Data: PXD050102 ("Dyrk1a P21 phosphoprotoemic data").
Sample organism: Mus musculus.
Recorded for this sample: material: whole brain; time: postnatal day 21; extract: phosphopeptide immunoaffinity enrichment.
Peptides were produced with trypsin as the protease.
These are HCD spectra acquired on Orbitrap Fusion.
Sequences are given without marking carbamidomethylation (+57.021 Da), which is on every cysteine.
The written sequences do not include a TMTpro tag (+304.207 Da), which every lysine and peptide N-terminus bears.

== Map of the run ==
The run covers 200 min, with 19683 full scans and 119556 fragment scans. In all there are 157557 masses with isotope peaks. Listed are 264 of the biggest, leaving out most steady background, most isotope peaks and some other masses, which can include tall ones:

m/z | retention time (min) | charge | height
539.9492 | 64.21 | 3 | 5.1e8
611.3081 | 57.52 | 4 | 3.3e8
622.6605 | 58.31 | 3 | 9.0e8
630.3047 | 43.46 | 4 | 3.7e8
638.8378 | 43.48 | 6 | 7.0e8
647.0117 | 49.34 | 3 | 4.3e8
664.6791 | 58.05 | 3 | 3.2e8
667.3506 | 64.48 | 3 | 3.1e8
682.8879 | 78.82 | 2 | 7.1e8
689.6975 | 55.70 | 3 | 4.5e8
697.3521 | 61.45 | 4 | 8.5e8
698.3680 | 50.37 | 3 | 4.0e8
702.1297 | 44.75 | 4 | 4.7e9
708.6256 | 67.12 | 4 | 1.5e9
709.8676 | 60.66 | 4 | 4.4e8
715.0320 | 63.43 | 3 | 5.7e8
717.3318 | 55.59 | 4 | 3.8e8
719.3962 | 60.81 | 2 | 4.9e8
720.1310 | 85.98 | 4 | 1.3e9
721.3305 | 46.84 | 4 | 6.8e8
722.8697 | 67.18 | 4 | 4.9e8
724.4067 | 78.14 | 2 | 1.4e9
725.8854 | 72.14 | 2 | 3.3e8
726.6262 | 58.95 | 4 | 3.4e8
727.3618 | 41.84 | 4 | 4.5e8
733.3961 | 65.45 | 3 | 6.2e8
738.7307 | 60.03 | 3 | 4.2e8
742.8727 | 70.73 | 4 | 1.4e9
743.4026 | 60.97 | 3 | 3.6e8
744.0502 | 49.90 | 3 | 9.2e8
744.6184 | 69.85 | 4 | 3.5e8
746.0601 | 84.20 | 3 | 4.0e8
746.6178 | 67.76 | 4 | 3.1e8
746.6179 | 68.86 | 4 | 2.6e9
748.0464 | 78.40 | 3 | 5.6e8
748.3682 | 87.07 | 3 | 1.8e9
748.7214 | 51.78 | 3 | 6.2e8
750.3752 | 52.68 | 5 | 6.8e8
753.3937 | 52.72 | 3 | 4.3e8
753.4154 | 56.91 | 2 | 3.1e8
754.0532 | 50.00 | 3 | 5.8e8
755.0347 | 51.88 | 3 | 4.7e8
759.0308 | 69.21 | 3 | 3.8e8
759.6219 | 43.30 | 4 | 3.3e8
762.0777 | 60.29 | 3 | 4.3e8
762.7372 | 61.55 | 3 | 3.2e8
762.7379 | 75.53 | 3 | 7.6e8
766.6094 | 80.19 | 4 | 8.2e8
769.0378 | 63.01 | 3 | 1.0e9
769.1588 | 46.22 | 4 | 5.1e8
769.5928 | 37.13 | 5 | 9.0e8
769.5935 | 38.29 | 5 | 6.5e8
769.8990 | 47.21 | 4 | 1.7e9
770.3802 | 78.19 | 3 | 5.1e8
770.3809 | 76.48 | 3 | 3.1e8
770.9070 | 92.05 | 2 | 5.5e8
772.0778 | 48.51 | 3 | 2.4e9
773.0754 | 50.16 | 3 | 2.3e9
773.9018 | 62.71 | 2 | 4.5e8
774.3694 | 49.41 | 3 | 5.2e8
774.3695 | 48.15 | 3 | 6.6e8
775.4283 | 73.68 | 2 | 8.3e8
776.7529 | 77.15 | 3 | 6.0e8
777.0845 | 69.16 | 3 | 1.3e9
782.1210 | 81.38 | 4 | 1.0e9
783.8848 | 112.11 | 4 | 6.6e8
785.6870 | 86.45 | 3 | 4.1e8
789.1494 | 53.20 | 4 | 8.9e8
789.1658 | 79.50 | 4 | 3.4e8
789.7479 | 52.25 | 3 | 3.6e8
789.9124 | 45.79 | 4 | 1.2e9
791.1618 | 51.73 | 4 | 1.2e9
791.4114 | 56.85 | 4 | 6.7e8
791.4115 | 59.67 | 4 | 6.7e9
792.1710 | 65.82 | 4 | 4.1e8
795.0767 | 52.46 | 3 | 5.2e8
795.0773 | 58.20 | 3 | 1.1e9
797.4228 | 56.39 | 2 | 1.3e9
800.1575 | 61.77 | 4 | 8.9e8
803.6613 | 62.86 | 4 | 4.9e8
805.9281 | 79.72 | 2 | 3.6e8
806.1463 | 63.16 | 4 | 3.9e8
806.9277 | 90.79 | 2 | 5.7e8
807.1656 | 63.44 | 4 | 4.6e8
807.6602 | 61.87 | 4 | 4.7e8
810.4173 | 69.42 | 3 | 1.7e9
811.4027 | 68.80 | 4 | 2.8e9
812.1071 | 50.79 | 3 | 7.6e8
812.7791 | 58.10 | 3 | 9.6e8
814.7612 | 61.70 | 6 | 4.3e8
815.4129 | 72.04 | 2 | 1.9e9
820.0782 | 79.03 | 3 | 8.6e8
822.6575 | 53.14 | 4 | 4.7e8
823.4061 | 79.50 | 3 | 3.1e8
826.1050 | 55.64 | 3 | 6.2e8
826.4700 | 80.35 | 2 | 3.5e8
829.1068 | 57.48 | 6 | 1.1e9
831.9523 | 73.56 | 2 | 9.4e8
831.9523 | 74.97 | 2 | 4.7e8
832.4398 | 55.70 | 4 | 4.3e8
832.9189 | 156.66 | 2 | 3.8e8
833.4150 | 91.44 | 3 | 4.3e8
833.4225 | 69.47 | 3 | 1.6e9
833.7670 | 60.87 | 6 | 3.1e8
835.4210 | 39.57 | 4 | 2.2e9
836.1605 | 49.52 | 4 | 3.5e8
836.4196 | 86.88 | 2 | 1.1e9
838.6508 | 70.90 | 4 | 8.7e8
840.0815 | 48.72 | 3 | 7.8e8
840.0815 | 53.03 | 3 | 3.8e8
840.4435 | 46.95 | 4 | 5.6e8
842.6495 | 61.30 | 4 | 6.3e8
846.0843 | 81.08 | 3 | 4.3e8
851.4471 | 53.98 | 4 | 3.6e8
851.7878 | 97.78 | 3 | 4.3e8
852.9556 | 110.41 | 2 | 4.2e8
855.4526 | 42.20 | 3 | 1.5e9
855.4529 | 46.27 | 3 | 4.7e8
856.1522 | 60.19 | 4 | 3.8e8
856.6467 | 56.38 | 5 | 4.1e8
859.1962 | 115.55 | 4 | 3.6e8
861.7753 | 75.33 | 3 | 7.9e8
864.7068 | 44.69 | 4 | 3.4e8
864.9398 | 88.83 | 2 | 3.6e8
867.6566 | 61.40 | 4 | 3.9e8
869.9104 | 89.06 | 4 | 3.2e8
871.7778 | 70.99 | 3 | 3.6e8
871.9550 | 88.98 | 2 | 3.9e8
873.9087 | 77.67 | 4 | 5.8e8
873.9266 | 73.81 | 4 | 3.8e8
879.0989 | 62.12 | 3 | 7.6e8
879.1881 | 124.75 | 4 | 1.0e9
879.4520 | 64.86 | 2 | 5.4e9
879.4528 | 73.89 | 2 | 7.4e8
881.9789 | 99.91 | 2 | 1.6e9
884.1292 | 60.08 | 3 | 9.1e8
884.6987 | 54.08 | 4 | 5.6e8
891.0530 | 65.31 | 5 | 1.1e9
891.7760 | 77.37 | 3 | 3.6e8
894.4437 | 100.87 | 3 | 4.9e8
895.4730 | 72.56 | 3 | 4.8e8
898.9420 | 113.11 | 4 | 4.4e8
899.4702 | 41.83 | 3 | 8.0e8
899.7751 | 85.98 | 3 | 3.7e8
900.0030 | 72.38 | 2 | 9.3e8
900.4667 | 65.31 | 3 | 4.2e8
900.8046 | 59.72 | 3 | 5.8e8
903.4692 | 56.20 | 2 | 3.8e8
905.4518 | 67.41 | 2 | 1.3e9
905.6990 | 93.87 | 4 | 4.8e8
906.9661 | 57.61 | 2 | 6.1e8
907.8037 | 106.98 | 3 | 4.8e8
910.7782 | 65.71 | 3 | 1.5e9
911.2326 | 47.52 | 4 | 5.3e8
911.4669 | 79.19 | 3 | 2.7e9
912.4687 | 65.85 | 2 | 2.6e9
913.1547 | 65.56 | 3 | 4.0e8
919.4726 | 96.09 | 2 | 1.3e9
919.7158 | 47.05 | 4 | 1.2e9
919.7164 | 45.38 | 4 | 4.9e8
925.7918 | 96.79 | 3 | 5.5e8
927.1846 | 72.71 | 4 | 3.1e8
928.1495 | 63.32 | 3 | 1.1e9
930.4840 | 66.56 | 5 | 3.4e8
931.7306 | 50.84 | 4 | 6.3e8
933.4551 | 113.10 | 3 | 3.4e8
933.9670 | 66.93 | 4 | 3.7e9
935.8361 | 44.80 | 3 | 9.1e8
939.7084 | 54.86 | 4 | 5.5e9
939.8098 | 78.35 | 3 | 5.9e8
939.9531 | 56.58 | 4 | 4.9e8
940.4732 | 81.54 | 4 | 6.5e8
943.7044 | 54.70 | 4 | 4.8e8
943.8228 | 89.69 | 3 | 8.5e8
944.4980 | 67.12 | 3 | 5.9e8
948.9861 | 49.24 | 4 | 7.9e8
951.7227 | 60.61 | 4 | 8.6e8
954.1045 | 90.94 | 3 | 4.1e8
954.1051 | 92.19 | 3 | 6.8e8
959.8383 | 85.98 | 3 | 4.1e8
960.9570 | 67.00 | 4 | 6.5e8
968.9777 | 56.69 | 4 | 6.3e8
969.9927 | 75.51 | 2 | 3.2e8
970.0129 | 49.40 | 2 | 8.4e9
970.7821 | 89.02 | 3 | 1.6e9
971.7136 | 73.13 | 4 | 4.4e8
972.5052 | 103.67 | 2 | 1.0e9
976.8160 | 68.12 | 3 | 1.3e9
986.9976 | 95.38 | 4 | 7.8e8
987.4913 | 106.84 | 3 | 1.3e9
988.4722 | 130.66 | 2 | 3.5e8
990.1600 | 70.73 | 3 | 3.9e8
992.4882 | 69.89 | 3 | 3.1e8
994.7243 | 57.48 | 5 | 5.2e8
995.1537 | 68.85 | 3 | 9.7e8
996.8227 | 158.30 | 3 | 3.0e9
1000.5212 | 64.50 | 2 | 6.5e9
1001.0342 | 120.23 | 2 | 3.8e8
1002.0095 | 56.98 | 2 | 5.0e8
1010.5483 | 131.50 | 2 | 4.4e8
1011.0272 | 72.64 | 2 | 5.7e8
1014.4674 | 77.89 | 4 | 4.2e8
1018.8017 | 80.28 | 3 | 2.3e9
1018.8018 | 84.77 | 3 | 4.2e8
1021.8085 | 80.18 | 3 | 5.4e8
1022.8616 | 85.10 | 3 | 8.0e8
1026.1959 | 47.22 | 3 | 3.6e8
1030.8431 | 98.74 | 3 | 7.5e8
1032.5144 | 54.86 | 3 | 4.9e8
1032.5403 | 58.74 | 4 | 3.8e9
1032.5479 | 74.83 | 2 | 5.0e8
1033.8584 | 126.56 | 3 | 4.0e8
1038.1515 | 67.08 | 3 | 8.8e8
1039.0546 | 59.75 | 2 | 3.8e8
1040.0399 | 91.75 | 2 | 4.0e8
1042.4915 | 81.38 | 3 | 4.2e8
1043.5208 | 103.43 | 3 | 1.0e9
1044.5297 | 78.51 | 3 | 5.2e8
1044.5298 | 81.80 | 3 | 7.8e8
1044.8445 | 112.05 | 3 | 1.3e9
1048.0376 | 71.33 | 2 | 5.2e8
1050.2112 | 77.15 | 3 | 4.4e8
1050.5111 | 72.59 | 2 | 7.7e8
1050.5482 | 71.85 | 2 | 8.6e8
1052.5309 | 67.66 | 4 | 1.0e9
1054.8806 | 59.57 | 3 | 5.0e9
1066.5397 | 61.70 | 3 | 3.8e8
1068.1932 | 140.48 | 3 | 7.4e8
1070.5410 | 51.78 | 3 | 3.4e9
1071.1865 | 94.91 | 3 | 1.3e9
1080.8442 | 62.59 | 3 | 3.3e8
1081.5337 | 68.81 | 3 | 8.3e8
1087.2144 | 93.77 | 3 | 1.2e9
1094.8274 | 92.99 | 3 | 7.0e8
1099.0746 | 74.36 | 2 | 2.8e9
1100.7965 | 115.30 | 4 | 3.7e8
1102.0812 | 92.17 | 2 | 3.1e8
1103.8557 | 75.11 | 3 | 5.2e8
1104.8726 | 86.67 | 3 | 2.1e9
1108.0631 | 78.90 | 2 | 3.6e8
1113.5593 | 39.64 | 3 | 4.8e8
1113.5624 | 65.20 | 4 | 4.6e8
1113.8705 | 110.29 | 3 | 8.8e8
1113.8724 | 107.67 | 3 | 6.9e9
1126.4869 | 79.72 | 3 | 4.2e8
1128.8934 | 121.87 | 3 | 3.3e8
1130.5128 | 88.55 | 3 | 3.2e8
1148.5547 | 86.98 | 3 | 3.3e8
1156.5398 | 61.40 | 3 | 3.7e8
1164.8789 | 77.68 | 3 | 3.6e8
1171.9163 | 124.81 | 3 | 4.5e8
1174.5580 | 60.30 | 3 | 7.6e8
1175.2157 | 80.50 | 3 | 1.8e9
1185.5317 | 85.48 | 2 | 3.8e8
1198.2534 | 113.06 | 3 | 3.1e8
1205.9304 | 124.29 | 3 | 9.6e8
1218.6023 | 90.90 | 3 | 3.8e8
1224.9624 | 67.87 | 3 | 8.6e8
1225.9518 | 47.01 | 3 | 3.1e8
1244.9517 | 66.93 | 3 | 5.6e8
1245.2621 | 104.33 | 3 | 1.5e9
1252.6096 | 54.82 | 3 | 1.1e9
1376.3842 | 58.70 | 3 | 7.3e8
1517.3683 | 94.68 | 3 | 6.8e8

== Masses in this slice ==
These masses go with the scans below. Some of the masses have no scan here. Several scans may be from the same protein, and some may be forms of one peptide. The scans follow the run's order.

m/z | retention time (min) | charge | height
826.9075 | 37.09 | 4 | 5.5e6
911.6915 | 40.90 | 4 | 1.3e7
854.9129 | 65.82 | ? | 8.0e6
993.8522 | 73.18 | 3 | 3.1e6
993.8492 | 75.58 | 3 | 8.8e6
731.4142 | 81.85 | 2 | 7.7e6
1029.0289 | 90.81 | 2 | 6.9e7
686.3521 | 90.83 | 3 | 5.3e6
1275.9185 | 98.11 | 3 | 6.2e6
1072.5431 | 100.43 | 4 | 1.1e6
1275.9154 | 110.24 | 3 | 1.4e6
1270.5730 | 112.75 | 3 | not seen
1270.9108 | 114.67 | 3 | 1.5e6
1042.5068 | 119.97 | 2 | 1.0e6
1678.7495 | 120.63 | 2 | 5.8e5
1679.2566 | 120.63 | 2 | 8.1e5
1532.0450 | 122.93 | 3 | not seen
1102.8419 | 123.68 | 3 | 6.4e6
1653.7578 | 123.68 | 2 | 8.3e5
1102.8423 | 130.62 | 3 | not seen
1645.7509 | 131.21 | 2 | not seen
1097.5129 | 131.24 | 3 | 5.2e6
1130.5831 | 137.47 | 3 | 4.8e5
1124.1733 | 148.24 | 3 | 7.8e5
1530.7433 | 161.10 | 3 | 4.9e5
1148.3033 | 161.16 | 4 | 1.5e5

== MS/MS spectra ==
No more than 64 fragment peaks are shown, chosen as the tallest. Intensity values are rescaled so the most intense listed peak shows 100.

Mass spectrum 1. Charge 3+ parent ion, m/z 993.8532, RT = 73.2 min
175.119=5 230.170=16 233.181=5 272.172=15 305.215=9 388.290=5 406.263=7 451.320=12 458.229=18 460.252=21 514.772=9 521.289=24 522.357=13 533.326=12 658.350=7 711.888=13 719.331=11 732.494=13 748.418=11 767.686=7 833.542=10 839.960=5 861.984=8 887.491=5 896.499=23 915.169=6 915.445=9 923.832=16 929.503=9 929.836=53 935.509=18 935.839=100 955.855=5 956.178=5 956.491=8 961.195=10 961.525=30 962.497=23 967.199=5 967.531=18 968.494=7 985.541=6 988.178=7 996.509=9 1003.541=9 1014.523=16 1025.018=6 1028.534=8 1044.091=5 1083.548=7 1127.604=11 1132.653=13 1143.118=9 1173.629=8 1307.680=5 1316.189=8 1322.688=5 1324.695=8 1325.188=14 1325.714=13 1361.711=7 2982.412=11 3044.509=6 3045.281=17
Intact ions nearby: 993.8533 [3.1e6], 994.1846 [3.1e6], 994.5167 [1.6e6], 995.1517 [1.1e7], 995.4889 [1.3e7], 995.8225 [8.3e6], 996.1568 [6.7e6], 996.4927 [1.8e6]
Shortlist:
#1 LDNTPASPPRS[+79.9663]PTEPSDTPIAK [fairly confident, 85%]
From: Transforming acidic coiled-coil-containing protein 2 (Tacc2, Q9JJG0)
Ions assigned: parent-H3PO4 3+ isotope at 961.525, y4 at 732.494, y2 at 522.357, b11-H3PO4 2+ at 711.888, y8 at 1132.653, y1 at 451.320, b2 at 533.326, b4 at 748.418, parent-H3PO4 3+ at 961.195, y5 at 833.542, b7 at 1003.541, cleaved tag at 305.215, b14-H2O 2+ at 915.445, parent-NH3 3+ at 988.178, b17-H3PO4 2+ at 1025.018

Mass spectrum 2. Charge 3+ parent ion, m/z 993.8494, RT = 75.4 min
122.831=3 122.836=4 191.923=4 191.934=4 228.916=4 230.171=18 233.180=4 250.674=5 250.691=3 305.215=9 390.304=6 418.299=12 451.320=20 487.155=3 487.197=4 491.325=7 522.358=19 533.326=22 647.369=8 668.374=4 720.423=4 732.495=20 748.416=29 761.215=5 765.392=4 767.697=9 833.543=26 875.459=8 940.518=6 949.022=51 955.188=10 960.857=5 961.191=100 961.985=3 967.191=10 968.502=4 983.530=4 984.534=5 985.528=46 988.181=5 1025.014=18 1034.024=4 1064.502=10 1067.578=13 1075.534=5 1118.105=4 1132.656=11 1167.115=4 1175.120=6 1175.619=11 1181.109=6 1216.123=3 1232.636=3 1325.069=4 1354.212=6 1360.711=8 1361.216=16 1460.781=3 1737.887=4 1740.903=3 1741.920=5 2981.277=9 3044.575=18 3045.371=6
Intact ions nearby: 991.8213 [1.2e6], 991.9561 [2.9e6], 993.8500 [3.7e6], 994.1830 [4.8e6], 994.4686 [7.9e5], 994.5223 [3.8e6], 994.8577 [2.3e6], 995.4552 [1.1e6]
Same precursor as scan 1, but 2 min later. A modification may sit on another residue here, which would move the fragments between the two sites. Shared peaks include that scan's b2, b4, y1, y2, y4, y5 and y8.
Shortlist:
#1 LDNTPAS[+79.9663]PPRSPTEPSDTPIAK [confident, 99%]
From: Transforming acidic coiled-coil-containing protein 2 (Tacc2, Q9JJG0)
Ions assigned: parent-H3PO4 3+ at 961.191, y15 2+ at 949.022, b7-H3PO4 at 985.528, b4 at 748.416, y5 at 833.543, b2 at 533.326, y1 at 451.320, y4 at 732.495, y2 at 522.358, b17-H3PO4 2+ at 1025.014, y18-H3PO4 2+ at 1067.578, b1 at 418.299, y20-H3PO4 2+ isotope at 1175.619, y8 at 1132.656, cleaved tag at 305.215, b14-H3PO4 2+ at 875.459, b3 at 647.369, y20-H3PO4 2+ at 1175.120, a1 at 390.304, parent-NH3 3+ at 988.181, b18-H3PO4 2+ at 1075.534, a4 at 720.423, y16-H3PO4 2+ at 983.530, b10-H3PO4 2+ at 668.374, y19-H3PO4 2+ at 1118.105, y21-H3PO4 2+ at 1232.636, b21-H3PO4 2+ at 1216.123

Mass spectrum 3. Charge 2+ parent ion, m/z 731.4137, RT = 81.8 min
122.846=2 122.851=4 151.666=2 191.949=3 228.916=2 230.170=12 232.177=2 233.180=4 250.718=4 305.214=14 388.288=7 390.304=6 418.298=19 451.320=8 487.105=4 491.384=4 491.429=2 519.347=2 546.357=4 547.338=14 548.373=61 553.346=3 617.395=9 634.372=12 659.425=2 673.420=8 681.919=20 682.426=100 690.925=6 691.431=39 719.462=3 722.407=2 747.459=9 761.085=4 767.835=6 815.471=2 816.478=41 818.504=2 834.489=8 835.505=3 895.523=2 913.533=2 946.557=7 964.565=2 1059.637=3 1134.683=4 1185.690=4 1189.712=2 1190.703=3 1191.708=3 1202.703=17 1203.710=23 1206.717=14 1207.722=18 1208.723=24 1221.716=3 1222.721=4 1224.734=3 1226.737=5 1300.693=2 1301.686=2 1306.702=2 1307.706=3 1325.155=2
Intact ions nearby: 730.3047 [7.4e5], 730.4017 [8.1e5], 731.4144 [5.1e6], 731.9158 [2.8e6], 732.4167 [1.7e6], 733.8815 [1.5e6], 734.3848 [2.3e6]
Shortlist:
#1 LESLS[+79.9663]PK [fairly confident, 85%]
From: Btk-PH-domain binding protein (Mllt1, Q9ERL0)
Ions assigned: parent-H3PO4 2+ at 682.426, y2 at 548.373, b5-H3PO4 at 816.478, b1 at 418.298, cleaved tag at 305.214, b2 at 547.338, b3 at 634.372, b4 at 747.459, y3-H3PO4 at 617.395, y1 at 451.320, y6-H3PO4 at 946.557, a1 at 390.304, a4 at 719.462, b6-H3PO4 at 913.533, parent-H2O 2+ at 722.407, a2 at 519.347

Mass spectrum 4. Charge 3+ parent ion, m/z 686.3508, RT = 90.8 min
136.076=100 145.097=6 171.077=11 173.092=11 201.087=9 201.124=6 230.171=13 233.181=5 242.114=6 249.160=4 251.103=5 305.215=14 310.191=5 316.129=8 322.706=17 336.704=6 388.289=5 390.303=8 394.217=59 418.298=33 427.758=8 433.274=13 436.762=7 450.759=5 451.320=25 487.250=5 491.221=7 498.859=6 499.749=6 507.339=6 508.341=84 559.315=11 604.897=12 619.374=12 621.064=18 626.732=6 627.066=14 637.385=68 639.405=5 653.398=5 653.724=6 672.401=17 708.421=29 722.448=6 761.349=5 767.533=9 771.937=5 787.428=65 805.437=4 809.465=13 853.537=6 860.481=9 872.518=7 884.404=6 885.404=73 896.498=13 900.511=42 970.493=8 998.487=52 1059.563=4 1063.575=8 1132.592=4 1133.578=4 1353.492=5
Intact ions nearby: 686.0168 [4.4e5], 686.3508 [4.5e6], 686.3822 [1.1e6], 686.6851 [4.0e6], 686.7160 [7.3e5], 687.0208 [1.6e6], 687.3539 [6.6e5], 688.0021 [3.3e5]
Shortlist:
#1 QGS[+79.9663]LDIYSTAEGK [confident, 99%]
From: SHC-transforming protein 3 (Shc3, Q61120)
Ions assigned: Y immonium at 136.076, y2 at 508.341, b5 at 885.404, y3 at 637.385, b5-H3PO4 at 787.428, b6 at 998.487, b6-H3PO4 at 900.511, y4 at 708.421, y1 at 451.320, b4-H3PO4 at 672.401, cleaved tag at 305.215, y6 at 896.498, b1 at 433.274, y5 at 809.465, y3-H2O at 619.374, int. TA at 173.092, b3-H3PO4 at 559.315, int. AE at 201.087, a6 at 970.493, b7-H3PO4 at 1063.575, int. TA-CO at 145.097, y3-H2O 2+ at 310.191, int. YS at 251.103, y7 at 1059.563

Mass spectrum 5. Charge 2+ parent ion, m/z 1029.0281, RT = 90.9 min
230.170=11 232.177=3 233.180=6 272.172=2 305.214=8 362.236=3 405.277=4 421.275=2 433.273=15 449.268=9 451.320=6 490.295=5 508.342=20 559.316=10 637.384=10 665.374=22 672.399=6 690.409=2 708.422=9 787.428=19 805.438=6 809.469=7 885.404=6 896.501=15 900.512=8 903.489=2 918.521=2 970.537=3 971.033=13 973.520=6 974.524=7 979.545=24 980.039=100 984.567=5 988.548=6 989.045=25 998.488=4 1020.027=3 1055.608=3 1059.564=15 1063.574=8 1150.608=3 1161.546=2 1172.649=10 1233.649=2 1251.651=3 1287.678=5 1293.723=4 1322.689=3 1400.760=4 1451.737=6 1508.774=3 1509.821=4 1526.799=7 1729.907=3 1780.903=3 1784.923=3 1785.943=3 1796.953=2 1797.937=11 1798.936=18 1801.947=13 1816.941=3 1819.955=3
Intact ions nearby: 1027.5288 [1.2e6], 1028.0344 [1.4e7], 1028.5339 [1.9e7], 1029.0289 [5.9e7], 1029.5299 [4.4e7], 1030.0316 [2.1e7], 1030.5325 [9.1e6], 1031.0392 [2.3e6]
The same neutral mass as scan 4, in a different charge state and at about the same time. The peaks in common include scan 4's b6, y1, y2, y3, y4, y5, y6 and y7.
Shortlist:
#1 QGS[+79.9663]LDIYSTAEGK [confident, 99%]
From: SHC-transforming protein 3 (Shc3, Q61120)
Ions assigned: parent-H3PO4 2+ at 980.039, y2 at 508.342, b5-H3PO4 at 787.428, y7 at 1059.564, b1 at 433.273, y6 at 896.501, y3 at 637.384, y8 at 1172.649, b3-H3PO4 at 559.316, y4 at 708.422, cleaved tag at 305.214, b6-H3PO4 at 900.512, b7-H3PO4 at 1063.574, y12-H3PO4 at 1526.799, y5 at 809.469, y1 at 451.320, b5 at 885.404, b11-H3PO4 at 1451.737, b4-H3PO4 at 672.399, y9 at 1287.678, b2 at 490.295, y10 at 1400.760, b6 at 998.488, a1 at 405.277, b10-H3PO4 at 1322.689, b8-H3PO4 at 1150.608, parent-H2O 2+ at 1020.027, b9-H3PO4 at 1251.651, y4-H2O at 690.409, b7 at 1161.546

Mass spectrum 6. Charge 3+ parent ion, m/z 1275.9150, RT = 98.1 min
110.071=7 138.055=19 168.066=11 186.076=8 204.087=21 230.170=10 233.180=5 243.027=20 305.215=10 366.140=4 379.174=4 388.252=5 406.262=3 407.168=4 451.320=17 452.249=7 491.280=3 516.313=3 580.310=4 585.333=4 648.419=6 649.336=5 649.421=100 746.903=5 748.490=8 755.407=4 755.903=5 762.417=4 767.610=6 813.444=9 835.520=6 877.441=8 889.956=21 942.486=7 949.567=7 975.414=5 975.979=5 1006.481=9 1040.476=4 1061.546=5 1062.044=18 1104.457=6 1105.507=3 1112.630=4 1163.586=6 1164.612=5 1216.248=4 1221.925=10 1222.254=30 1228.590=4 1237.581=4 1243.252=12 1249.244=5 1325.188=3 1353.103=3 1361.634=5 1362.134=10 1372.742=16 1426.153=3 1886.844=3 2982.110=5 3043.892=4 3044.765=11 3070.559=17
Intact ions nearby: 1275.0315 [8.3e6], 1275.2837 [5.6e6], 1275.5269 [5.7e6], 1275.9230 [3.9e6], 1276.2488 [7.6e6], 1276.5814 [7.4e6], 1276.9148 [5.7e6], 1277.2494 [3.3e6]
Shortlist:
#1 M[+15.9949]QS[+79.9663]LDEPWTEEEGDGPDHPYYNSVPTK [confident, 99%]
From: SHC-transforming protein 3 (Shc3, Q61120)
Ions assigned: y3 at 649.421, y13 2+ at 889.956, y1 at 451.320, y9 at 1372.742, parent-H3PO4 3+ at 1243.252, y21 2+ isotope at 1362.134, cleaved tag at 305.215, b6-H3PO4 at 1006.481, b5-H3PO4 at 877.441, y4 at 748.490, H immonium at 110.071, y6 at 949.567, b1 at 452.249, b6 at 1104.457, y5 at 835.520, y21 2+ at 1361.634, b5 at 975.414, y10 2+ isotope at 755.903, b3-H3PO4 at 649.336, y15 2+ at 975.979, y7 at 1112.630, b4-H3PO4 at 762.417, b2 at 580.310, y10 2+ at 755.407, int. GPDH at 407.168, y22 2+ at 1426.153, b2-CH4SO at 516.313

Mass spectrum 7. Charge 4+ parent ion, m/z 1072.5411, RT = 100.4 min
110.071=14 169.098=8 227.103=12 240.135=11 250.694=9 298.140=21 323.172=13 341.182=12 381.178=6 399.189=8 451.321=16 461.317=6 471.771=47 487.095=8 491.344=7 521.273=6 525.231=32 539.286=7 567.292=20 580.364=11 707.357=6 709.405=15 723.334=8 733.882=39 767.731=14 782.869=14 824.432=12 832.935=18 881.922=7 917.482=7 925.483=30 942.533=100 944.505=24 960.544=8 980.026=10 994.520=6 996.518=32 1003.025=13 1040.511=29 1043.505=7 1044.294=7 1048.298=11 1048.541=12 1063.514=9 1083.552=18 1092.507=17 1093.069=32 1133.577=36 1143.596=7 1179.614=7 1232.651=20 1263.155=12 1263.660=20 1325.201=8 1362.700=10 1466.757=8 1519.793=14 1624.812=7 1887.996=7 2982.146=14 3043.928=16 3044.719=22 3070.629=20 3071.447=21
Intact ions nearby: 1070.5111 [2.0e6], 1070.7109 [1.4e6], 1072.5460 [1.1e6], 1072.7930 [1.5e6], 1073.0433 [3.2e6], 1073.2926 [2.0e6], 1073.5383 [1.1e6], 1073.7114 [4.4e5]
Shortlist:
#1 RS[+79.9663]PLSDPPSQDPTPAATPEAPSAISTVVHATDEEK [fairly confident, 85%]
#2 RSPLS[+79.9663]DPPSQDPTPAATPEAPSAISTVVHATDEEK [doubtful, 15%]
From: Transforming acidic coiled-coil-containing protein 2 (Tacc2, Q9JJG0)
Ions assigned for the first candidate: b6-H3PO4 at 942.533, b6-H3PO4 2+ at 471.771, b11-H3PO4 2+ at 733.882, y7 at 1133.577, y18 2+ at 1093.069, y6 at 996.518, int. PPSQD at 525.231, b5 at 925.483, b6 at 1040.511, y15 2+ at 944.505, int. PEA at 298.140, y7 2+ at 567.292, y22 2+ isotope at 1263.660, y8 at 1232.651, b13-H3PO4 2+ at 832.935, y1 at 451.321, y3 at 709.405, y11 at 1519.793, H immonium at 110.071, b11 2+ at 782.869, b17-H3PO4 2+ at 1003.025, int. TPAA at 341.182, int. PE at 227.103, y4 at 824.432, y22 2+ at 1263.155, int. PAA at 240.135, y2 at 580.364, y16 2+ at 980.026, int. PA at 169.098, b11-H3PO4 at 1466.757, int. ATPE at 399.189, b13 2+ at 881.922, y19 2+ at 1143.596, y15 at 1887.996, b17-NH3 2+ at 1043.505, int. PTPAAT at 539.286, b1 at 461.317, b3-H2O at 707.357

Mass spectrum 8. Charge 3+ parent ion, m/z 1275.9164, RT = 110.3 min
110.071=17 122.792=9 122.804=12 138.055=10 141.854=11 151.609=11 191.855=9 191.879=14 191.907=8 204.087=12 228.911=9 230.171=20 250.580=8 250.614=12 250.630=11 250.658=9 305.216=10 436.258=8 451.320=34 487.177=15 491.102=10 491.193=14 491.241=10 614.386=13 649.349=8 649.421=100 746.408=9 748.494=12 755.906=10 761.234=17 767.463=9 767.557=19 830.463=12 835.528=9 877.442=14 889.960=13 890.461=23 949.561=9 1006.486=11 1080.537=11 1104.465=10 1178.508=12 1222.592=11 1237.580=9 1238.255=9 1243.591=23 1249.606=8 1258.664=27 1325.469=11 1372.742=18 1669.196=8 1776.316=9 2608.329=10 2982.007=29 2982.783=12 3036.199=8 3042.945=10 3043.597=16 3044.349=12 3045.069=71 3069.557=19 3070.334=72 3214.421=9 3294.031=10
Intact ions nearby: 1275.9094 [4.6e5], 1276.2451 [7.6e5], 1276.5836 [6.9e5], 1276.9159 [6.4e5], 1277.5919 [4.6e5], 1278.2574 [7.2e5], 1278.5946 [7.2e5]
The same precursor as scan 6, but 12 min later. Recurring here: scan 6's b6, y1, y3, y4, y5, y6, y9 and y13 2+.
Shortlist:
#1 M[+15.9949]QS[+79.9663]LDEPWTEEEGDGPDHPYYNSVPTK [fairly confident, 90%]
From: SHC-transforming protein 3 (Shc3, Q61120)
Ions assigned: y3 at 649.421, y1 at 451.320, y8-NH3 at 1258.664, y13 2+ isotope at 890.461, y9 at 1372.742, H immonium at 110.071, b5-H3PO4 at 877.442, y13 2+ at 889.960, y4 at 748.494, b18-H3PO4 2+ at 1178.508, b6-H3PO4 at 1006.486, b6 at 1104.465, cleaved tag at 305.216, y6 at 949.561, y5 at 835.528, y10-H2O 2+ at 746.408

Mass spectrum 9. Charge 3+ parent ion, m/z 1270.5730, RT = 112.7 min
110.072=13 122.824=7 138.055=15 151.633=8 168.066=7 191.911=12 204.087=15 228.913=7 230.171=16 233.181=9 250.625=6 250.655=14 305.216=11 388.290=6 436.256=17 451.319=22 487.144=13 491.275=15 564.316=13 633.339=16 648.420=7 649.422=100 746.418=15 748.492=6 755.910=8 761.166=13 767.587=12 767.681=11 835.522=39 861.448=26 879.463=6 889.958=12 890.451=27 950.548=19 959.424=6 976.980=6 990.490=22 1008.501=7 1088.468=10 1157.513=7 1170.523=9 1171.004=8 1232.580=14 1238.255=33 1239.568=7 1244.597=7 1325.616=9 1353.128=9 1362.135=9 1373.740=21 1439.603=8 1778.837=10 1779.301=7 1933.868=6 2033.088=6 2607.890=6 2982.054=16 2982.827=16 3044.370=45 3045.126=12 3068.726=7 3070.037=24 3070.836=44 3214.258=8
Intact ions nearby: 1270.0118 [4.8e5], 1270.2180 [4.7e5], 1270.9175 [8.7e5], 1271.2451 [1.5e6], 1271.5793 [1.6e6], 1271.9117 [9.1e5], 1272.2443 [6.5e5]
Against scan 6, the neutral mass is about 16.03 Da lighter. The peaks in common include that scan's y1, y3, y4, y5 and y13 2+.
Shortlist:
#1 MQS[+79.9663]LDEPWTEEEGDGPDHPYYNSVPTK [confident, 98%]
From: SHC-transforming protein 3 (Shc3, Q61120)
Ions assigned: y3 at 649.422, y5 at 835.522, y12 2+ at 861.448, y1 at 451.319, b6-H3PO4 at 990.490, b1 at 436.256, b3-H3PO4 at 633.339, b4-H3PO4 at 746.418, b2 at 564.316, H immonium at 110.072, y13 2+ at 889.958, cleaved tag at 305.216, b6 at 1088.468, y21-NH3 2+ at 1353.128, b5 at 959.424, y4 at 748.492

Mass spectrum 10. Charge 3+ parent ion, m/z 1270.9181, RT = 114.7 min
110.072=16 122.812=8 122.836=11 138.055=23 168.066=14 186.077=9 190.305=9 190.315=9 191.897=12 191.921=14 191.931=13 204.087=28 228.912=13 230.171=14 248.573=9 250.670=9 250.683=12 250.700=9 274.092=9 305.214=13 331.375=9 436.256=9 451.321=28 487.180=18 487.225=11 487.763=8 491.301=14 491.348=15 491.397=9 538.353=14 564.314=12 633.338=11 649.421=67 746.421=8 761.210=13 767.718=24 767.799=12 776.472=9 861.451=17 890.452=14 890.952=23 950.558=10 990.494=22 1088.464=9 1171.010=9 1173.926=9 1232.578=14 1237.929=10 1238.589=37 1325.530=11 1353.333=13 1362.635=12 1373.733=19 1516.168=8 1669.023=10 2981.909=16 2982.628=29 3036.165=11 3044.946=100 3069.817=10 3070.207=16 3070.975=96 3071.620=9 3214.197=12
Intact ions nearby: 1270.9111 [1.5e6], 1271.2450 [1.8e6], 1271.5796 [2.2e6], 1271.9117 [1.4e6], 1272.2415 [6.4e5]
Against scan 9, the neutral mass is about 1.04 Da heavier. Shared peaks include that scan's b1, b2, b6, y1 and y3.
Shortlist:
#1 MQS[+79.9663]LDEPWTEEEGDGPDHPYYN[+0.9840]SVPTK [fairly confident, 90%]
From: SHC-transforming protein 3 (Shc3, Q61120)
Ions assigned: y3 at 649.421, y1 at 451.321, y13 2+ isotope at 890.952, b6-H3PO4 at 990.494, y9 at 1373.733, b5-H3PO4 at 861.451, H immonium at 110.072, y13 2+ at 890.452, cleaved tag at 305.214, b2 at 564.314, b3-H3PO4 at 633.338, y6 at 950.558, b1 at 436.256, b6 at 1088.464, b4-H3PO4 at 746.421

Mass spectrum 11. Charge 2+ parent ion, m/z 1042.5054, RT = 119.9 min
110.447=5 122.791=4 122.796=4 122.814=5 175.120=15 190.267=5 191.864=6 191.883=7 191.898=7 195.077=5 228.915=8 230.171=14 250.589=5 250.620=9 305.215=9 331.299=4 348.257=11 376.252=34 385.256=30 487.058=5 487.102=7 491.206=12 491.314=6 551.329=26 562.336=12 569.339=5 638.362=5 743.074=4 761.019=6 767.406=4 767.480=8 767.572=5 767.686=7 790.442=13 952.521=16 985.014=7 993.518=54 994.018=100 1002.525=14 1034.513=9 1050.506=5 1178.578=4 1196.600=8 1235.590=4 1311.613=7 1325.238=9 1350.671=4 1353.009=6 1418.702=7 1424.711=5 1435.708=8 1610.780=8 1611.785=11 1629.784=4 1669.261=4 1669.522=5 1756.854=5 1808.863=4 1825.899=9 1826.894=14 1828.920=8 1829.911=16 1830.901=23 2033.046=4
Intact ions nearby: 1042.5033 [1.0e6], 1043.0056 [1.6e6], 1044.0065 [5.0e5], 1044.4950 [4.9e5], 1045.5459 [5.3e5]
Shortlist:
#1 AWLDEDSNLSPS[+79.9663]PLR [leaning, 80%]
#2 AWLDEDSNLS[+79.9663]PSPLR [doubtful, 15%]
From: INO80 complex subunit B (Ino80b, Q99PT3)
Ions assigned for the first candidate: parent-H3PO4 2+ isotope at 994.018, parent-H3PO4 2+ at 993.518, b1 at 376.252, y3 at 385.256, y5-H3PO4 at 551.329, y9-H3PO4 at 952.521, y1 at 175.120, b4 at 790.442, b2 at 562.336, y14-H3PO4 isotope at 1611.785, a1 at 348.257, cleaved tag at 305.215, b6 at 1034.513, y11-H3PO4 at 1196.600, b10 at 1435.708, y14-H3PO4 at 1610.780, y12-H3PO4 at 1311.613, y6-H3PO4 at 638.362, y9 at 1050.506, y13-H3PO4 at 1424.711, b8 at 1235.590

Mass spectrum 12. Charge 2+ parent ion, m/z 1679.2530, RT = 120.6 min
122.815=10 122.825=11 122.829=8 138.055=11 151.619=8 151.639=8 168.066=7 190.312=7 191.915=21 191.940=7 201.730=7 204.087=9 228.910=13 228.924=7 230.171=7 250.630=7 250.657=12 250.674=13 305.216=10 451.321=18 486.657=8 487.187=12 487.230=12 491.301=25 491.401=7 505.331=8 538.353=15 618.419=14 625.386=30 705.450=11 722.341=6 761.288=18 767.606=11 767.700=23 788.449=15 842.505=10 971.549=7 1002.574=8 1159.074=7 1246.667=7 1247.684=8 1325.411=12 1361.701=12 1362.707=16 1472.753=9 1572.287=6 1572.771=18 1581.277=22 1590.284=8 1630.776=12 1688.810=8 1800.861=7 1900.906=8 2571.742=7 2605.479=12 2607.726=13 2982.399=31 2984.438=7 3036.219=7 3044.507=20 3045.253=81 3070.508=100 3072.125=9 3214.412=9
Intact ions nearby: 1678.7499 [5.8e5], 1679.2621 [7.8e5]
Shortlist:
#1 SLLSHEFQDET[+79.9663]DT[+79.9663]EEETLYSSK selected as M+1 [fairly confident, 90%]
#2 SLLSHEFQDET[+79.9663]DTEEET[+79.9663]LYSSK selected as M+1 [doubtful, 5%]
From: Carboxypeptidase D (Cpd, O89001)
Ions assigned for the first candidate: y3 at 625.386, y1 at 451.321, b9 isotope at 1362.707, y4 at 788.449, y2 at 538.353, b3 at 618.419, b9 at 1361.701, b4 at 705.450, b5 at 842.505, cleaved tag at 305.216, y6 at 1002.574, b2 at 505.331, b12-H3PO4 at 1688.810, b8 at 1246.667, b6 at 971.549

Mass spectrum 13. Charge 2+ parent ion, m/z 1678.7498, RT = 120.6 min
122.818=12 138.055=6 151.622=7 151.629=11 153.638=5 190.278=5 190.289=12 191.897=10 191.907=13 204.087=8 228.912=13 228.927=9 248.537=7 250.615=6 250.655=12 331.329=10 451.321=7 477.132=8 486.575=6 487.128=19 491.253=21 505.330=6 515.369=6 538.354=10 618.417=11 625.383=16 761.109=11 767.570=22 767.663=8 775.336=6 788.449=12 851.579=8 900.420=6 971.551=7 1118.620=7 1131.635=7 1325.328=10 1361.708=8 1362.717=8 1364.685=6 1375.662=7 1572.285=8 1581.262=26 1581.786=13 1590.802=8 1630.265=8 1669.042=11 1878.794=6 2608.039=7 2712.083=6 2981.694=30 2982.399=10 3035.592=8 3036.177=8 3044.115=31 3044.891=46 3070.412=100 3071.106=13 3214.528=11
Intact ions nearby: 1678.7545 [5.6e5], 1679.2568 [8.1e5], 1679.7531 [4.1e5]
Shortlist:
#1 SLLSHEFQDET[+79.9663]DT[+79.9663]EEETLYSSK [leaning, 75%]
#2 SLLSHEFQDET[+79.9663]DTEEET[+79.9663]LYSSK [doubtful, 10%]
#3 SLLSHEFQDETDT[+79.9663]EEET[+79.9663]LYSSK [doubtful, 5%]
From: Carboxypeptidase D (Cpd, O89001)
Ions assigned for the first candidate: y3 at 625.383, y4 at 788.449, b3 at 618.417, y2 at 538.354, b9 isotope at 1362.717, b9 at 1361.708, y1 at 451.321, b6 at 971.551, b7 at 1118.620, y7 at 1131.635, b2 at 505.330

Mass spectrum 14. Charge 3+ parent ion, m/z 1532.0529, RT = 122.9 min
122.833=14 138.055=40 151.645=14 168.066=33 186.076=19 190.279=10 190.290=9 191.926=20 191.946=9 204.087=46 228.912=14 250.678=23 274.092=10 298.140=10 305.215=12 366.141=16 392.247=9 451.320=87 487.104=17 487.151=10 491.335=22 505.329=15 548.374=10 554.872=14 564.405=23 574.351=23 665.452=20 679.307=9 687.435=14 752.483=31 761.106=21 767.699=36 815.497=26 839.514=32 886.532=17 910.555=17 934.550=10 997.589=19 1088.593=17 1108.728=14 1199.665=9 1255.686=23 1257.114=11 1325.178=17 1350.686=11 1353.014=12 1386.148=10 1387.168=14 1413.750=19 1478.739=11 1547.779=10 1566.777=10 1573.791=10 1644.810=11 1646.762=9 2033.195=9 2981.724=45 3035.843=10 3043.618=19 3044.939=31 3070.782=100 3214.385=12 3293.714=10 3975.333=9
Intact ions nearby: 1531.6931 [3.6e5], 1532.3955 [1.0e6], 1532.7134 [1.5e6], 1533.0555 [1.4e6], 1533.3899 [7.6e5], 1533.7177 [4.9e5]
Shortlist:
#1 SLS[+79.9663]LQASDFDGASCPGSPEAGTLTTDACGTGSNSASSTLK [confident, 99%]
From: Transforming acidic coiled-coil-containing protein 2 (Tacc2, Q9JJG0)
Ions assigned: y1 at 451.320, y5 at 839.514, y4 at 752.483, b5-H3PO4 at 815.497, y10 at 1255.686, y2 at 564.405, b3-H3PO4 at 574.351, y3 at 665.452, y7 at 997.589, y12 at 1413.750, b6-H3PO4 at 886.532, y6 at 910.555, b8-H3PO4 at 1088.593, b2 at 505.329, b4-H3PO4 at 687.435, cleaved tag at 305.215, y14 at 1644.810, b10-H3PO4 at 1350.686, b12-H3PO4 at 1478.739, y23-NH3 2+ at 1257.114, int. PEA at 298.140, y13 at 1573.791, b1 at 392.247

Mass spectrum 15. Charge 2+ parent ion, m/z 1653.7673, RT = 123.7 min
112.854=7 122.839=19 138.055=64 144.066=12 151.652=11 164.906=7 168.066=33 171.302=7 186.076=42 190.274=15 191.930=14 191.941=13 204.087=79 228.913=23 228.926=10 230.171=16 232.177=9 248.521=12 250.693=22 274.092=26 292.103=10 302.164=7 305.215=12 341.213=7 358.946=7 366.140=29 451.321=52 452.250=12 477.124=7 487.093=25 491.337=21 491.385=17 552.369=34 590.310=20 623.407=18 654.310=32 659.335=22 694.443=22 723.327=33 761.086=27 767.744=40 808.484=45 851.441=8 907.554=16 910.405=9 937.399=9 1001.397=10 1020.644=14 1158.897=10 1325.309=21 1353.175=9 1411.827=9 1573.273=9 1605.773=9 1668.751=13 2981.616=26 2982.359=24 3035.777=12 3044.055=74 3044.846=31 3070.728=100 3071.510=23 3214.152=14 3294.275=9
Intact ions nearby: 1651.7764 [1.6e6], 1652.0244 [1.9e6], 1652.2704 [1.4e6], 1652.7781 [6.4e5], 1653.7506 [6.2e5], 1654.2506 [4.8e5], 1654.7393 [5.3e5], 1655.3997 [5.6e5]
Shortlist:
#1 M[+15.9949]SDS[+79.9663]PTPCSGSSFEDTEALVNAATK [fairly confident, 90%]
From: Transforming acidic coiled-coil-containing protein 2 (Tacc2, Q9JJG0)
Ions assigned: y1 at 451.321, y5 at 808.484, y2 at 552.369, b4-H3PO4 at 723.327, b3 at 654.310, y4 at 694.443, b3-CH4SO at 590.310, y3 at 623.407, y6 at 907.554, y7 at 1020.644, b1 at 452.250, cleaved tag at 305.215, b6-H2O at 1001.397

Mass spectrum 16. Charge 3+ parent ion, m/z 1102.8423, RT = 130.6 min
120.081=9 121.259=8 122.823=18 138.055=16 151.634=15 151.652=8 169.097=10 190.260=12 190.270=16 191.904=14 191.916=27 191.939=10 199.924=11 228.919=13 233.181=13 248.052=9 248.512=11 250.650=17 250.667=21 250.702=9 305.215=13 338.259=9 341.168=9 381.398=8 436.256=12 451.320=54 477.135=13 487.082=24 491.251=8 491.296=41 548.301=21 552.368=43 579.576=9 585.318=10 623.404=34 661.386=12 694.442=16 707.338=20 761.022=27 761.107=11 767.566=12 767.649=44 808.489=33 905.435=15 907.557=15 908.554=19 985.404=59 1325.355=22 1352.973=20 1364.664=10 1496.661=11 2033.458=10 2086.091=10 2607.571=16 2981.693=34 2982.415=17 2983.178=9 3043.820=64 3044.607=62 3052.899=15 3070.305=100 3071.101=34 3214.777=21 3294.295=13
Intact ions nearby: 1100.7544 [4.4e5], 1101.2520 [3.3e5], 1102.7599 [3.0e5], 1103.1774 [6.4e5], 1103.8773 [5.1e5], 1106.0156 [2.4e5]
Same neutral mass as scan 15, in a different charge state, but 7 min later. A modification may sit on another residue here, which would move the fragments between the two sites. The peaks in common include that scan's y1, y2, y3, y4, y5 and y6.
Shortlist:
#1 MS[+79.9663]DSPTP[+15.9949]CSGSSFEDTEALVNAATK [tentative, 50%]
#2 M[+15.9949]SDS[+79.9663]PTPCSGSSFEDTEALVNAATK [doubtful, 25%]
#3 M[+15.9949]SDSPT[+79.9663]PCSGSSFEDTEALVNAATK [doubtful, 5%]
From: Transforming acidic coiled-coil-containing protein 2 (Tacc2, Q9JJG0)
Ions assigned for the first candidate: b6-H2O at 985.404, y1 at 451.320, y2 at 552.368, y3 at 623.404, y5 at 808.489, b4-H3PO4 at 707.338, y4 at 694.442, y6 at 907.557, b6-H3PO4 at 905.435, cleaved tag at 305.215, b1 at 436.256, y10 2+ at 661.386, F immonium at 120.081

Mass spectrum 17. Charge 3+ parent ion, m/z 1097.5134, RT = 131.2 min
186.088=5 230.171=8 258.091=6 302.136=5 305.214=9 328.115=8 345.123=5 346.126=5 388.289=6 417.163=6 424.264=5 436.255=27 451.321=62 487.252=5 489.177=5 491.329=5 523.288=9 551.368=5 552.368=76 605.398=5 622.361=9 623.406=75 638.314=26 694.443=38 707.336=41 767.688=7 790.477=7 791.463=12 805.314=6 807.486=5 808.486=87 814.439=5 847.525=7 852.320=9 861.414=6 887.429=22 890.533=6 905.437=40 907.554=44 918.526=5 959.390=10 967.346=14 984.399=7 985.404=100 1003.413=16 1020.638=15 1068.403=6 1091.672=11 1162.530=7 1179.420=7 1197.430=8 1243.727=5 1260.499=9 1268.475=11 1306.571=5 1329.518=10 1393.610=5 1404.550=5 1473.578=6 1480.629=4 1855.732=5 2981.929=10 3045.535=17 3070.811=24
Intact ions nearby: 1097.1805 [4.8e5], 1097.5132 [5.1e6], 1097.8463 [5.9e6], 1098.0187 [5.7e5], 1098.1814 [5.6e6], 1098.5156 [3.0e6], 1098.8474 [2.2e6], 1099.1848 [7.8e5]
Against scan 15, this peptide measures about 16.00 Da lighter. Shared peaks include scan 15's y1, y2, y3, y4, y5, y6 and y7. Moved by the same mass: scan 15's b1 to 436.255, b3 to 638.314.
Shortlist:
#1 MSDS[+79.9663]PTPCSGSSFEDTEALVNAATK [confident, 99%]
From: Transforming acidic coiled-coil-containing protein 2 (Tacc2, Q9JJG0)
Ions assigned: b6-H2O at 985.404, y5 at 808.486, y2 at 552.368, y3 at 623.406, y1 at 451.321, y6 at 907.554, b4-H3PO4 at 707.336, b6-H3PO4 at 905.437, y4 at 694.443, b1 at 436.255, b3 at 638.314, b6 at 1003.413, y7 at 1020.638, y5-NH3 at 791.463, y8 at 1091.672, b9-H2O at 1329.518, b8 at 1260.499, b2 at 523.288, cleaved tag at 305.214, int. EDT-H2O at 328.115, b8-H3PO4 at 1162.530, y5-H2O at 790.477, y6-NH3 at 890.533, int. DTEA at 417.163, b4 at 805.314, b11-H2O at 1473.578, int. PC at 258.091, int. NA at 186.088, b11-H3PO4 at 1393.610, int. TEA at 302.136, int. PCSGS at 489.177, int. EDT at 346.126, y3-H2O at 605.398, b10-H3PO4 at 1306.571, int. PCS at 345.123, b10 at 1404.550, b12-H3PO4 at 1480.629

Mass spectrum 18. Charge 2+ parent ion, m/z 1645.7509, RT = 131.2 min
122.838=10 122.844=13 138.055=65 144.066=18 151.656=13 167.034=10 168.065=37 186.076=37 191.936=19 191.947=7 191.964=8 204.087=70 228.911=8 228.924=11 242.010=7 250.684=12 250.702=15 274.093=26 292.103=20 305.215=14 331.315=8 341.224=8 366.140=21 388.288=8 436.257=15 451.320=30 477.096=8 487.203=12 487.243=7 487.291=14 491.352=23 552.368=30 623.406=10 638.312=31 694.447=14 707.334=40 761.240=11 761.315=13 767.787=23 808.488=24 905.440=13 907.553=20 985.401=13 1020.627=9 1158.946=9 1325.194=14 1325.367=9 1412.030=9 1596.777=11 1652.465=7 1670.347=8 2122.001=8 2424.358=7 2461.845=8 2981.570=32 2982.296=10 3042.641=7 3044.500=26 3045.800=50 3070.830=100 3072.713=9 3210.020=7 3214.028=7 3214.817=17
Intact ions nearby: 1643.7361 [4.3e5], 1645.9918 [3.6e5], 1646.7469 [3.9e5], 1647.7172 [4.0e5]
Same neutral mass as scan 17, in a different charge state and at about the same time. Recurring here: scan 17's b3, y1, y2, y3, y4, y5, y6 and y7.
Shortlist:
#1 MSDS[+79.9663]PTPCSGSSFEDTEALVNAATK [fairly confident, 90%]
From: Transforming acidic coiled-coil-containing protein 2 (Tacc2, Q9JJG0)
Ions assigned: b4-H3PO4 at 707.334, b3 at 638.312, y1 at 451.320, y2 at 552.368, y5 at 808.488, y6 at 907.553, b1 at 436.257, y4 at 694.447, cleaved tag at 305.215, b6-H2O at 985.401, b6-H3PO4 at 905.440, parent-H3PO4 2+ at 1596.777, y3 at 623.406, y7 at 1020.627

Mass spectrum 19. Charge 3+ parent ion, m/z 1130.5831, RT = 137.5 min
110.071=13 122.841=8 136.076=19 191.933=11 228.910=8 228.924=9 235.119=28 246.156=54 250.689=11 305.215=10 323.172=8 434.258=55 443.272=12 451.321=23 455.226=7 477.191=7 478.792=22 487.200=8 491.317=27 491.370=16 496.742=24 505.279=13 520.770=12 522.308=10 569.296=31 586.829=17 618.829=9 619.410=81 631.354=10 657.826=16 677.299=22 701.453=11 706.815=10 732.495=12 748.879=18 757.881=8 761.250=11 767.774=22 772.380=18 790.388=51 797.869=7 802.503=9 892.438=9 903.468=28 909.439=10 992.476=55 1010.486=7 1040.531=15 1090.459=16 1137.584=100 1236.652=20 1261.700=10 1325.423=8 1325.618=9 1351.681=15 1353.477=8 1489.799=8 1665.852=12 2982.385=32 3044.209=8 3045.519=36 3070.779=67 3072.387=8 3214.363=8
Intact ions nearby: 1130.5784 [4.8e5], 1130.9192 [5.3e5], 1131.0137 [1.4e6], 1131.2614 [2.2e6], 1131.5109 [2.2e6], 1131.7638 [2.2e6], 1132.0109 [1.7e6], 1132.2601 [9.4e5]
Shortlist:
#1 SVPLTT[+79.9663]ASEAVEVTLSDSGGQEDLPAK [doubtful, 35%]
#2 SVPLTTASEAVEVTLSDS[+79.9663]GGQEDLPAK [doubtful, 10%]
#3 SVPLTTASEAVEVTLS[+79.9663]DSGGQEDLPAK [doubtful, 5%]
From: Transforming acidic coiled-coil-containing protein 2 (Tacc2, Q9JJG0), if the peptide is right
Ions assigned for the first candidate: y3 at 619.410, b2 at 491.317, y1 at 451.321, y4 at 732.495, b4 at 701.453, cleaved tag at 305.215, b5 at 802.503

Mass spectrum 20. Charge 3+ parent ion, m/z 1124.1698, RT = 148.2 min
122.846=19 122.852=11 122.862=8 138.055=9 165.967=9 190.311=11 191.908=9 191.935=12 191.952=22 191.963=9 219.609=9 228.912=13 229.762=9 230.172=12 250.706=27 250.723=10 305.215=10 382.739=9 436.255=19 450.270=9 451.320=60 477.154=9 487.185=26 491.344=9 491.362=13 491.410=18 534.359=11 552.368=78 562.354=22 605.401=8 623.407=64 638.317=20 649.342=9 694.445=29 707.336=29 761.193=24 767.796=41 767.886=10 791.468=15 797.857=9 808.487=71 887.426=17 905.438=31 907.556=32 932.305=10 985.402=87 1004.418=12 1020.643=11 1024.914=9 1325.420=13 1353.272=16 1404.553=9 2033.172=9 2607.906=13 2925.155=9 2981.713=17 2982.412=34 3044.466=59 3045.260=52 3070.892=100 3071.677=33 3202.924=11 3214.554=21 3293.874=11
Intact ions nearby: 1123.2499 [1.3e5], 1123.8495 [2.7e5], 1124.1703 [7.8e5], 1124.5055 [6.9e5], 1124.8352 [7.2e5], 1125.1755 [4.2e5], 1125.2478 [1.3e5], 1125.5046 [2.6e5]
Shortlist:
#1 MSDS[+79.9663]PTPCSGSS[+79.9663]FEDTEALVNAATK [doubtful, 35%]
#2 MSDS[+79.9663]PTPCSGS[+79.9663]SFEDTEALVNAATK [doubtful, 30%]
#3 MSDS[+79.9663]PTPCSGSSFEDT[+79.9663]EALVNAATK [doubtful, 20%]
#4 MSDS[+79.9663]PTPCS[+79.9663]GSSFEDTEALVNAATK [doubtful, 5%]
From: Transforming acidic coiled-coil-containing protein 2 (Tacc2, Q9JJG0)
Ions assigned for the first candidate: b6-H2O at 985.402, y2 at 552.368, y5 at 808.487, y3 at 623.407, y1 at 451.320, y6 at 907.556, b6-H3PO4 at 905.438, b4-H3PO4 at 707.336, y4 at 694.445, b3 at 638.317, b1 at 436.255, y5-NH3 at 791.468, y7 at 1020.643, y2-H2O at 534.359, cleaved tag at 305.215, b10 at 1404.553, y3-H2O at 605.401

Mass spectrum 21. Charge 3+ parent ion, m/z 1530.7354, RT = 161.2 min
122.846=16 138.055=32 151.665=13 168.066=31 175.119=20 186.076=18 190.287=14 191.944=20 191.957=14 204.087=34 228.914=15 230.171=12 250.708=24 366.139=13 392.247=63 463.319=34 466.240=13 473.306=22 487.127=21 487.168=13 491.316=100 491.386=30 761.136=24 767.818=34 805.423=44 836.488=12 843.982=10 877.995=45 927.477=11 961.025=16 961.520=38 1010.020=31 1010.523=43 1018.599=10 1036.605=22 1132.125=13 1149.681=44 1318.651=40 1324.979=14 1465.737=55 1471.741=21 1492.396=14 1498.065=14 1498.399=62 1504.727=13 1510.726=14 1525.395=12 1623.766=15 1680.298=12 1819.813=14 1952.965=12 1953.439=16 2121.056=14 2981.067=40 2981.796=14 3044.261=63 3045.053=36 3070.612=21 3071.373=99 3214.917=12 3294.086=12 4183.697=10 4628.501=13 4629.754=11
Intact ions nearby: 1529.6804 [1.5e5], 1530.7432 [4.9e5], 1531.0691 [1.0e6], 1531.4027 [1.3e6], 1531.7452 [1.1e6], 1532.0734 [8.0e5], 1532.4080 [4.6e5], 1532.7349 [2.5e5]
Shortlist:
#1 SVPTFTVIPEGPRS[+79.9663]PS[+79.9663]PLMVVDNEEEPMEGVPLEQYR [fairly confident, 90%]
From: INO80 complex subunit B (Ino80b, Q99PT3)
Ions assigned: b2 at 491.316, y25-NH3 at 3044.261, b1 at 392.247, parent-H3PO4 3+ isotope at 1498.399, b14-H3PO4 2+ at 877.995, y6 at 805.423, b8 at 1149.681, b16-H3PO4 2+ isotope at 1010.523, y11 at 1318.651, y8 at 961.520, a2 at 463.319, b16-H3PO4 2+ at 1010.020, b2-H2O at 473.306, b7 at 1036.605, y1 at 175.119, y15 at 1819.813, parent-H3PO4 3+ at 1498.065, y3 at 466.240, b5 at 836.488, b7-H2O at 1018.599

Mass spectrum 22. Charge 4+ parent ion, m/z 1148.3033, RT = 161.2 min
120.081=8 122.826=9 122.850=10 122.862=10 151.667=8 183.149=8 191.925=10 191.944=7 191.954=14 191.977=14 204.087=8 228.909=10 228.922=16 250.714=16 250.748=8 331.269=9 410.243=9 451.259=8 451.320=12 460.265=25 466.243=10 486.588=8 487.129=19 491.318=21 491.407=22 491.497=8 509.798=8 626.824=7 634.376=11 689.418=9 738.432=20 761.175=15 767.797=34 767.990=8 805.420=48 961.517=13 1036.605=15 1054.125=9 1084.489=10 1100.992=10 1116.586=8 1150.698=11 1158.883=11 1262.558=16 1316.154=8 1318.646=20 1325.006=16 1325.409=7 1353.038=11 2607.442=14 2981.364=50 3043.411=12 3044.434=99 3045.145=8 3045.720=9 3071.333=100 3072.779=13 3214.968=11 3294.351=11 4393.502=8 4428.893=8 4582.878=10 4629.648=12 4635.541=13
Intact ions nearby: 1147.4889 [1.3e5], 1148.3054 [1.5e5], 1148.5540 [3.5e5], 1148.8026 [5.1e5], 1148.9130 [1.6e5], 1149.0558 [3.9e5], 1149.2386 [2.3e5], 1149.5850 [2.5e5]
Shortlist:
#1 SVPTFT[+79.9663]VIPEGPRS[+79.9663]PSPLMVVDNEEEPMEGVPLEQYR [doubtful, 20%]
#2 SVPTFT[+79.9663]VIPEGPRSPS[+79.9663]PLMVVDNEEEPMEGVPLEQYR [doubtful, 20%]
#3 SVPTFTVIPEGPRS[+79.9663]PS[+79.9663]PLMVVDNEEEPMEGVPLEQYR [doubtful, 10%]
From: INO80 complex subunit B (Ino80b, Q99PT3), if the peptide is right
Ions assigned for the first candidate: y25 at 2981.364, y6 at 805.420, b2 at 491.318, y11 at 1318.646, y8 at 961.517, y30 3+ at 1158.883, y3 at 466.243, b4 at 689.418, F immonium at 120.081, b7 at 1116.586

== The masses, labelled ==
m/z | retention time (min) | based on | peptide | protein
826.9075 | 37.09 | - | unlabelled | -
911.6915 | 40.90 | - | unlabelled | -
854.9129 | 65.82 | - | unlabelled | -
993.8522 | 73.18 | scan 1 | LDNTPASPPRS[+79.9663]PTEPSDTPIAK | Tacc2
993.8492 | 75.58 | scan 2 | LDNTPAS[+79.9663]PPRSPTEPSDTPIAK | Tacc2
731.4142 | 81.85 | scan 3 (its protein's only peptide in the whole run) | LESLS[+79.9663]PK | Mllt1 (rests on one peptide)
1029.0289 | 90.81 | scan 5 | QGS[+79.9663]LDIYSTAEGK | Shc3
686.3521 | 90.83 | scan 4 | QGS[+79.9663]LDIYSTAEGK | Shc3
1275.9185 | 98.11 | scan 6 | M[+15.9949]QS[+79.9663]LDEPWTEEEGDGPDHPYYNSVPTK | Shc3
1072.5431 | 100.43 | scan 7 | RS[+79.9663]PLSDPPSQDPTPAATPEAPSAISTVVHATDEEK (site uncertain) | Tacc2
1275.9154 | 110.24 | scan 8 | M[+15.9949]QS[+79.9663]LDEPWTEEEGDGPDHPYYNSVPTK | Shc3
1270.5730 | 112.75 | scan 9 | MQS[+79.9663]LDEPWTEEEGDGPDHPYYNSVPTK | Shc3
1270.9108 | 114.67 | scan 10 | MQS[+79.9663]LDEPWTEEEGDGPDHPYYN[+0.9840]SVPTK | Shc3
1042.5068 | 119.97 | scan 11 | AWLDEDSNLSPS[+79.9663]PLR (site uncertain) | Ino80b
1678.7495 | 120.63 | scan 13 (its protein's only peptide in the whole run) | SLLSHEFQDET[+79.9663]DT[+79.9663]EEETLYSSK (site uncertain) | Cpd (rests on one peptide)
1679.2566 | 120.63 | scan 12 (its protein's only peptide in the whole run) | SLLSHEFQDET[+79.9663]DT[+79.9663]EEETLYSSK selected as M+1 (site uncertain) | Cpd (rests on one peptide)
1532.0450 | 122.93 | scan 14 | SLS[+79.9663]LQASDFDGASCPGSPEAGTLTTDACGTGSNSASSTLK | Tacc2
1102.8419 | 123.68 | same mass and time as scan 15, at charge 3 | M[+15.9949]SDS[+79.9663]PTPCSGSSFEDTEALVNAATK | Tacc2
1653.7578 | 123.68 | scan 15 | M[+15.9949]SDS[+79.9663]PTPCSGSSFEDTEALVNAATK | Tacc2
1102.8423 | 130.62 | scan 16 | MS[+79.9663]DSPTP[+15.9949]CSGSSFEDTEALVNAATK (site uncertain) | Tacc2
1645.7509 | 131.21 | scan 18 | MSDS[+79.9663]PTPCSGSSFEDTEALVNAATK | Tacc2
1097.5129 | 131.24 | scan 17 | MSDS[+79.9663]PTPCSGSSFEDTEALVNAATK | Tacc2
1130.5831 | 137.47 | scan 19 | SVPLTT[+79.9663]ASEAVEVTLSDSGGQEDLPAK (only a guess) | Tacc2, if the peptide is right
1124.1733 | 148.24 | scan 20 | MSDS[+79.9663]PTPCSGSS[+79.9663]FEDTEALVNAATK (site uncertain) | Tacc2
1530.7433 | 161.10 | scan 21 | SVPTFTVIPEGPRS[+79.9663]PS[+79.9663]PLMVVDNEEEPMEGVPLEQYR | Ino80b
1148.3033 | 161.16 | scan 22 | SVPTFT[+79.9663]VIPEGPRS[+79.9663]PSPLMVVDNEEEPMEGVPLEQYR (only a guess) | Ino80b, if the peptide is right

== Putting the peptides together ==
- Scans 1, 2, 7, 14, 15, 16, 17, 18 and 20: 4 peptides of Transforming acidic coiled-coil-containing protein 2 (Tacc2, Q9JJG0). These scans cover residues 279-318, 504-525, 641-675 and 768-792 of its 1149 residues. Scan 19 may belong here too.
- Scans 4, 5, 6, 8, 9 and 10: 2 peptides of SHC-transforming protein 3 (Shc3, Q61120). These scans cover residues 202-228 and 280-292 of its 474 residues.
- Scans 11 and 21: 2 peptides of INO80 complex subunit B (Ino80b, Q99PT3). These scans cover residues 101-152 of its 375 residues. Scan 22 may belong here too.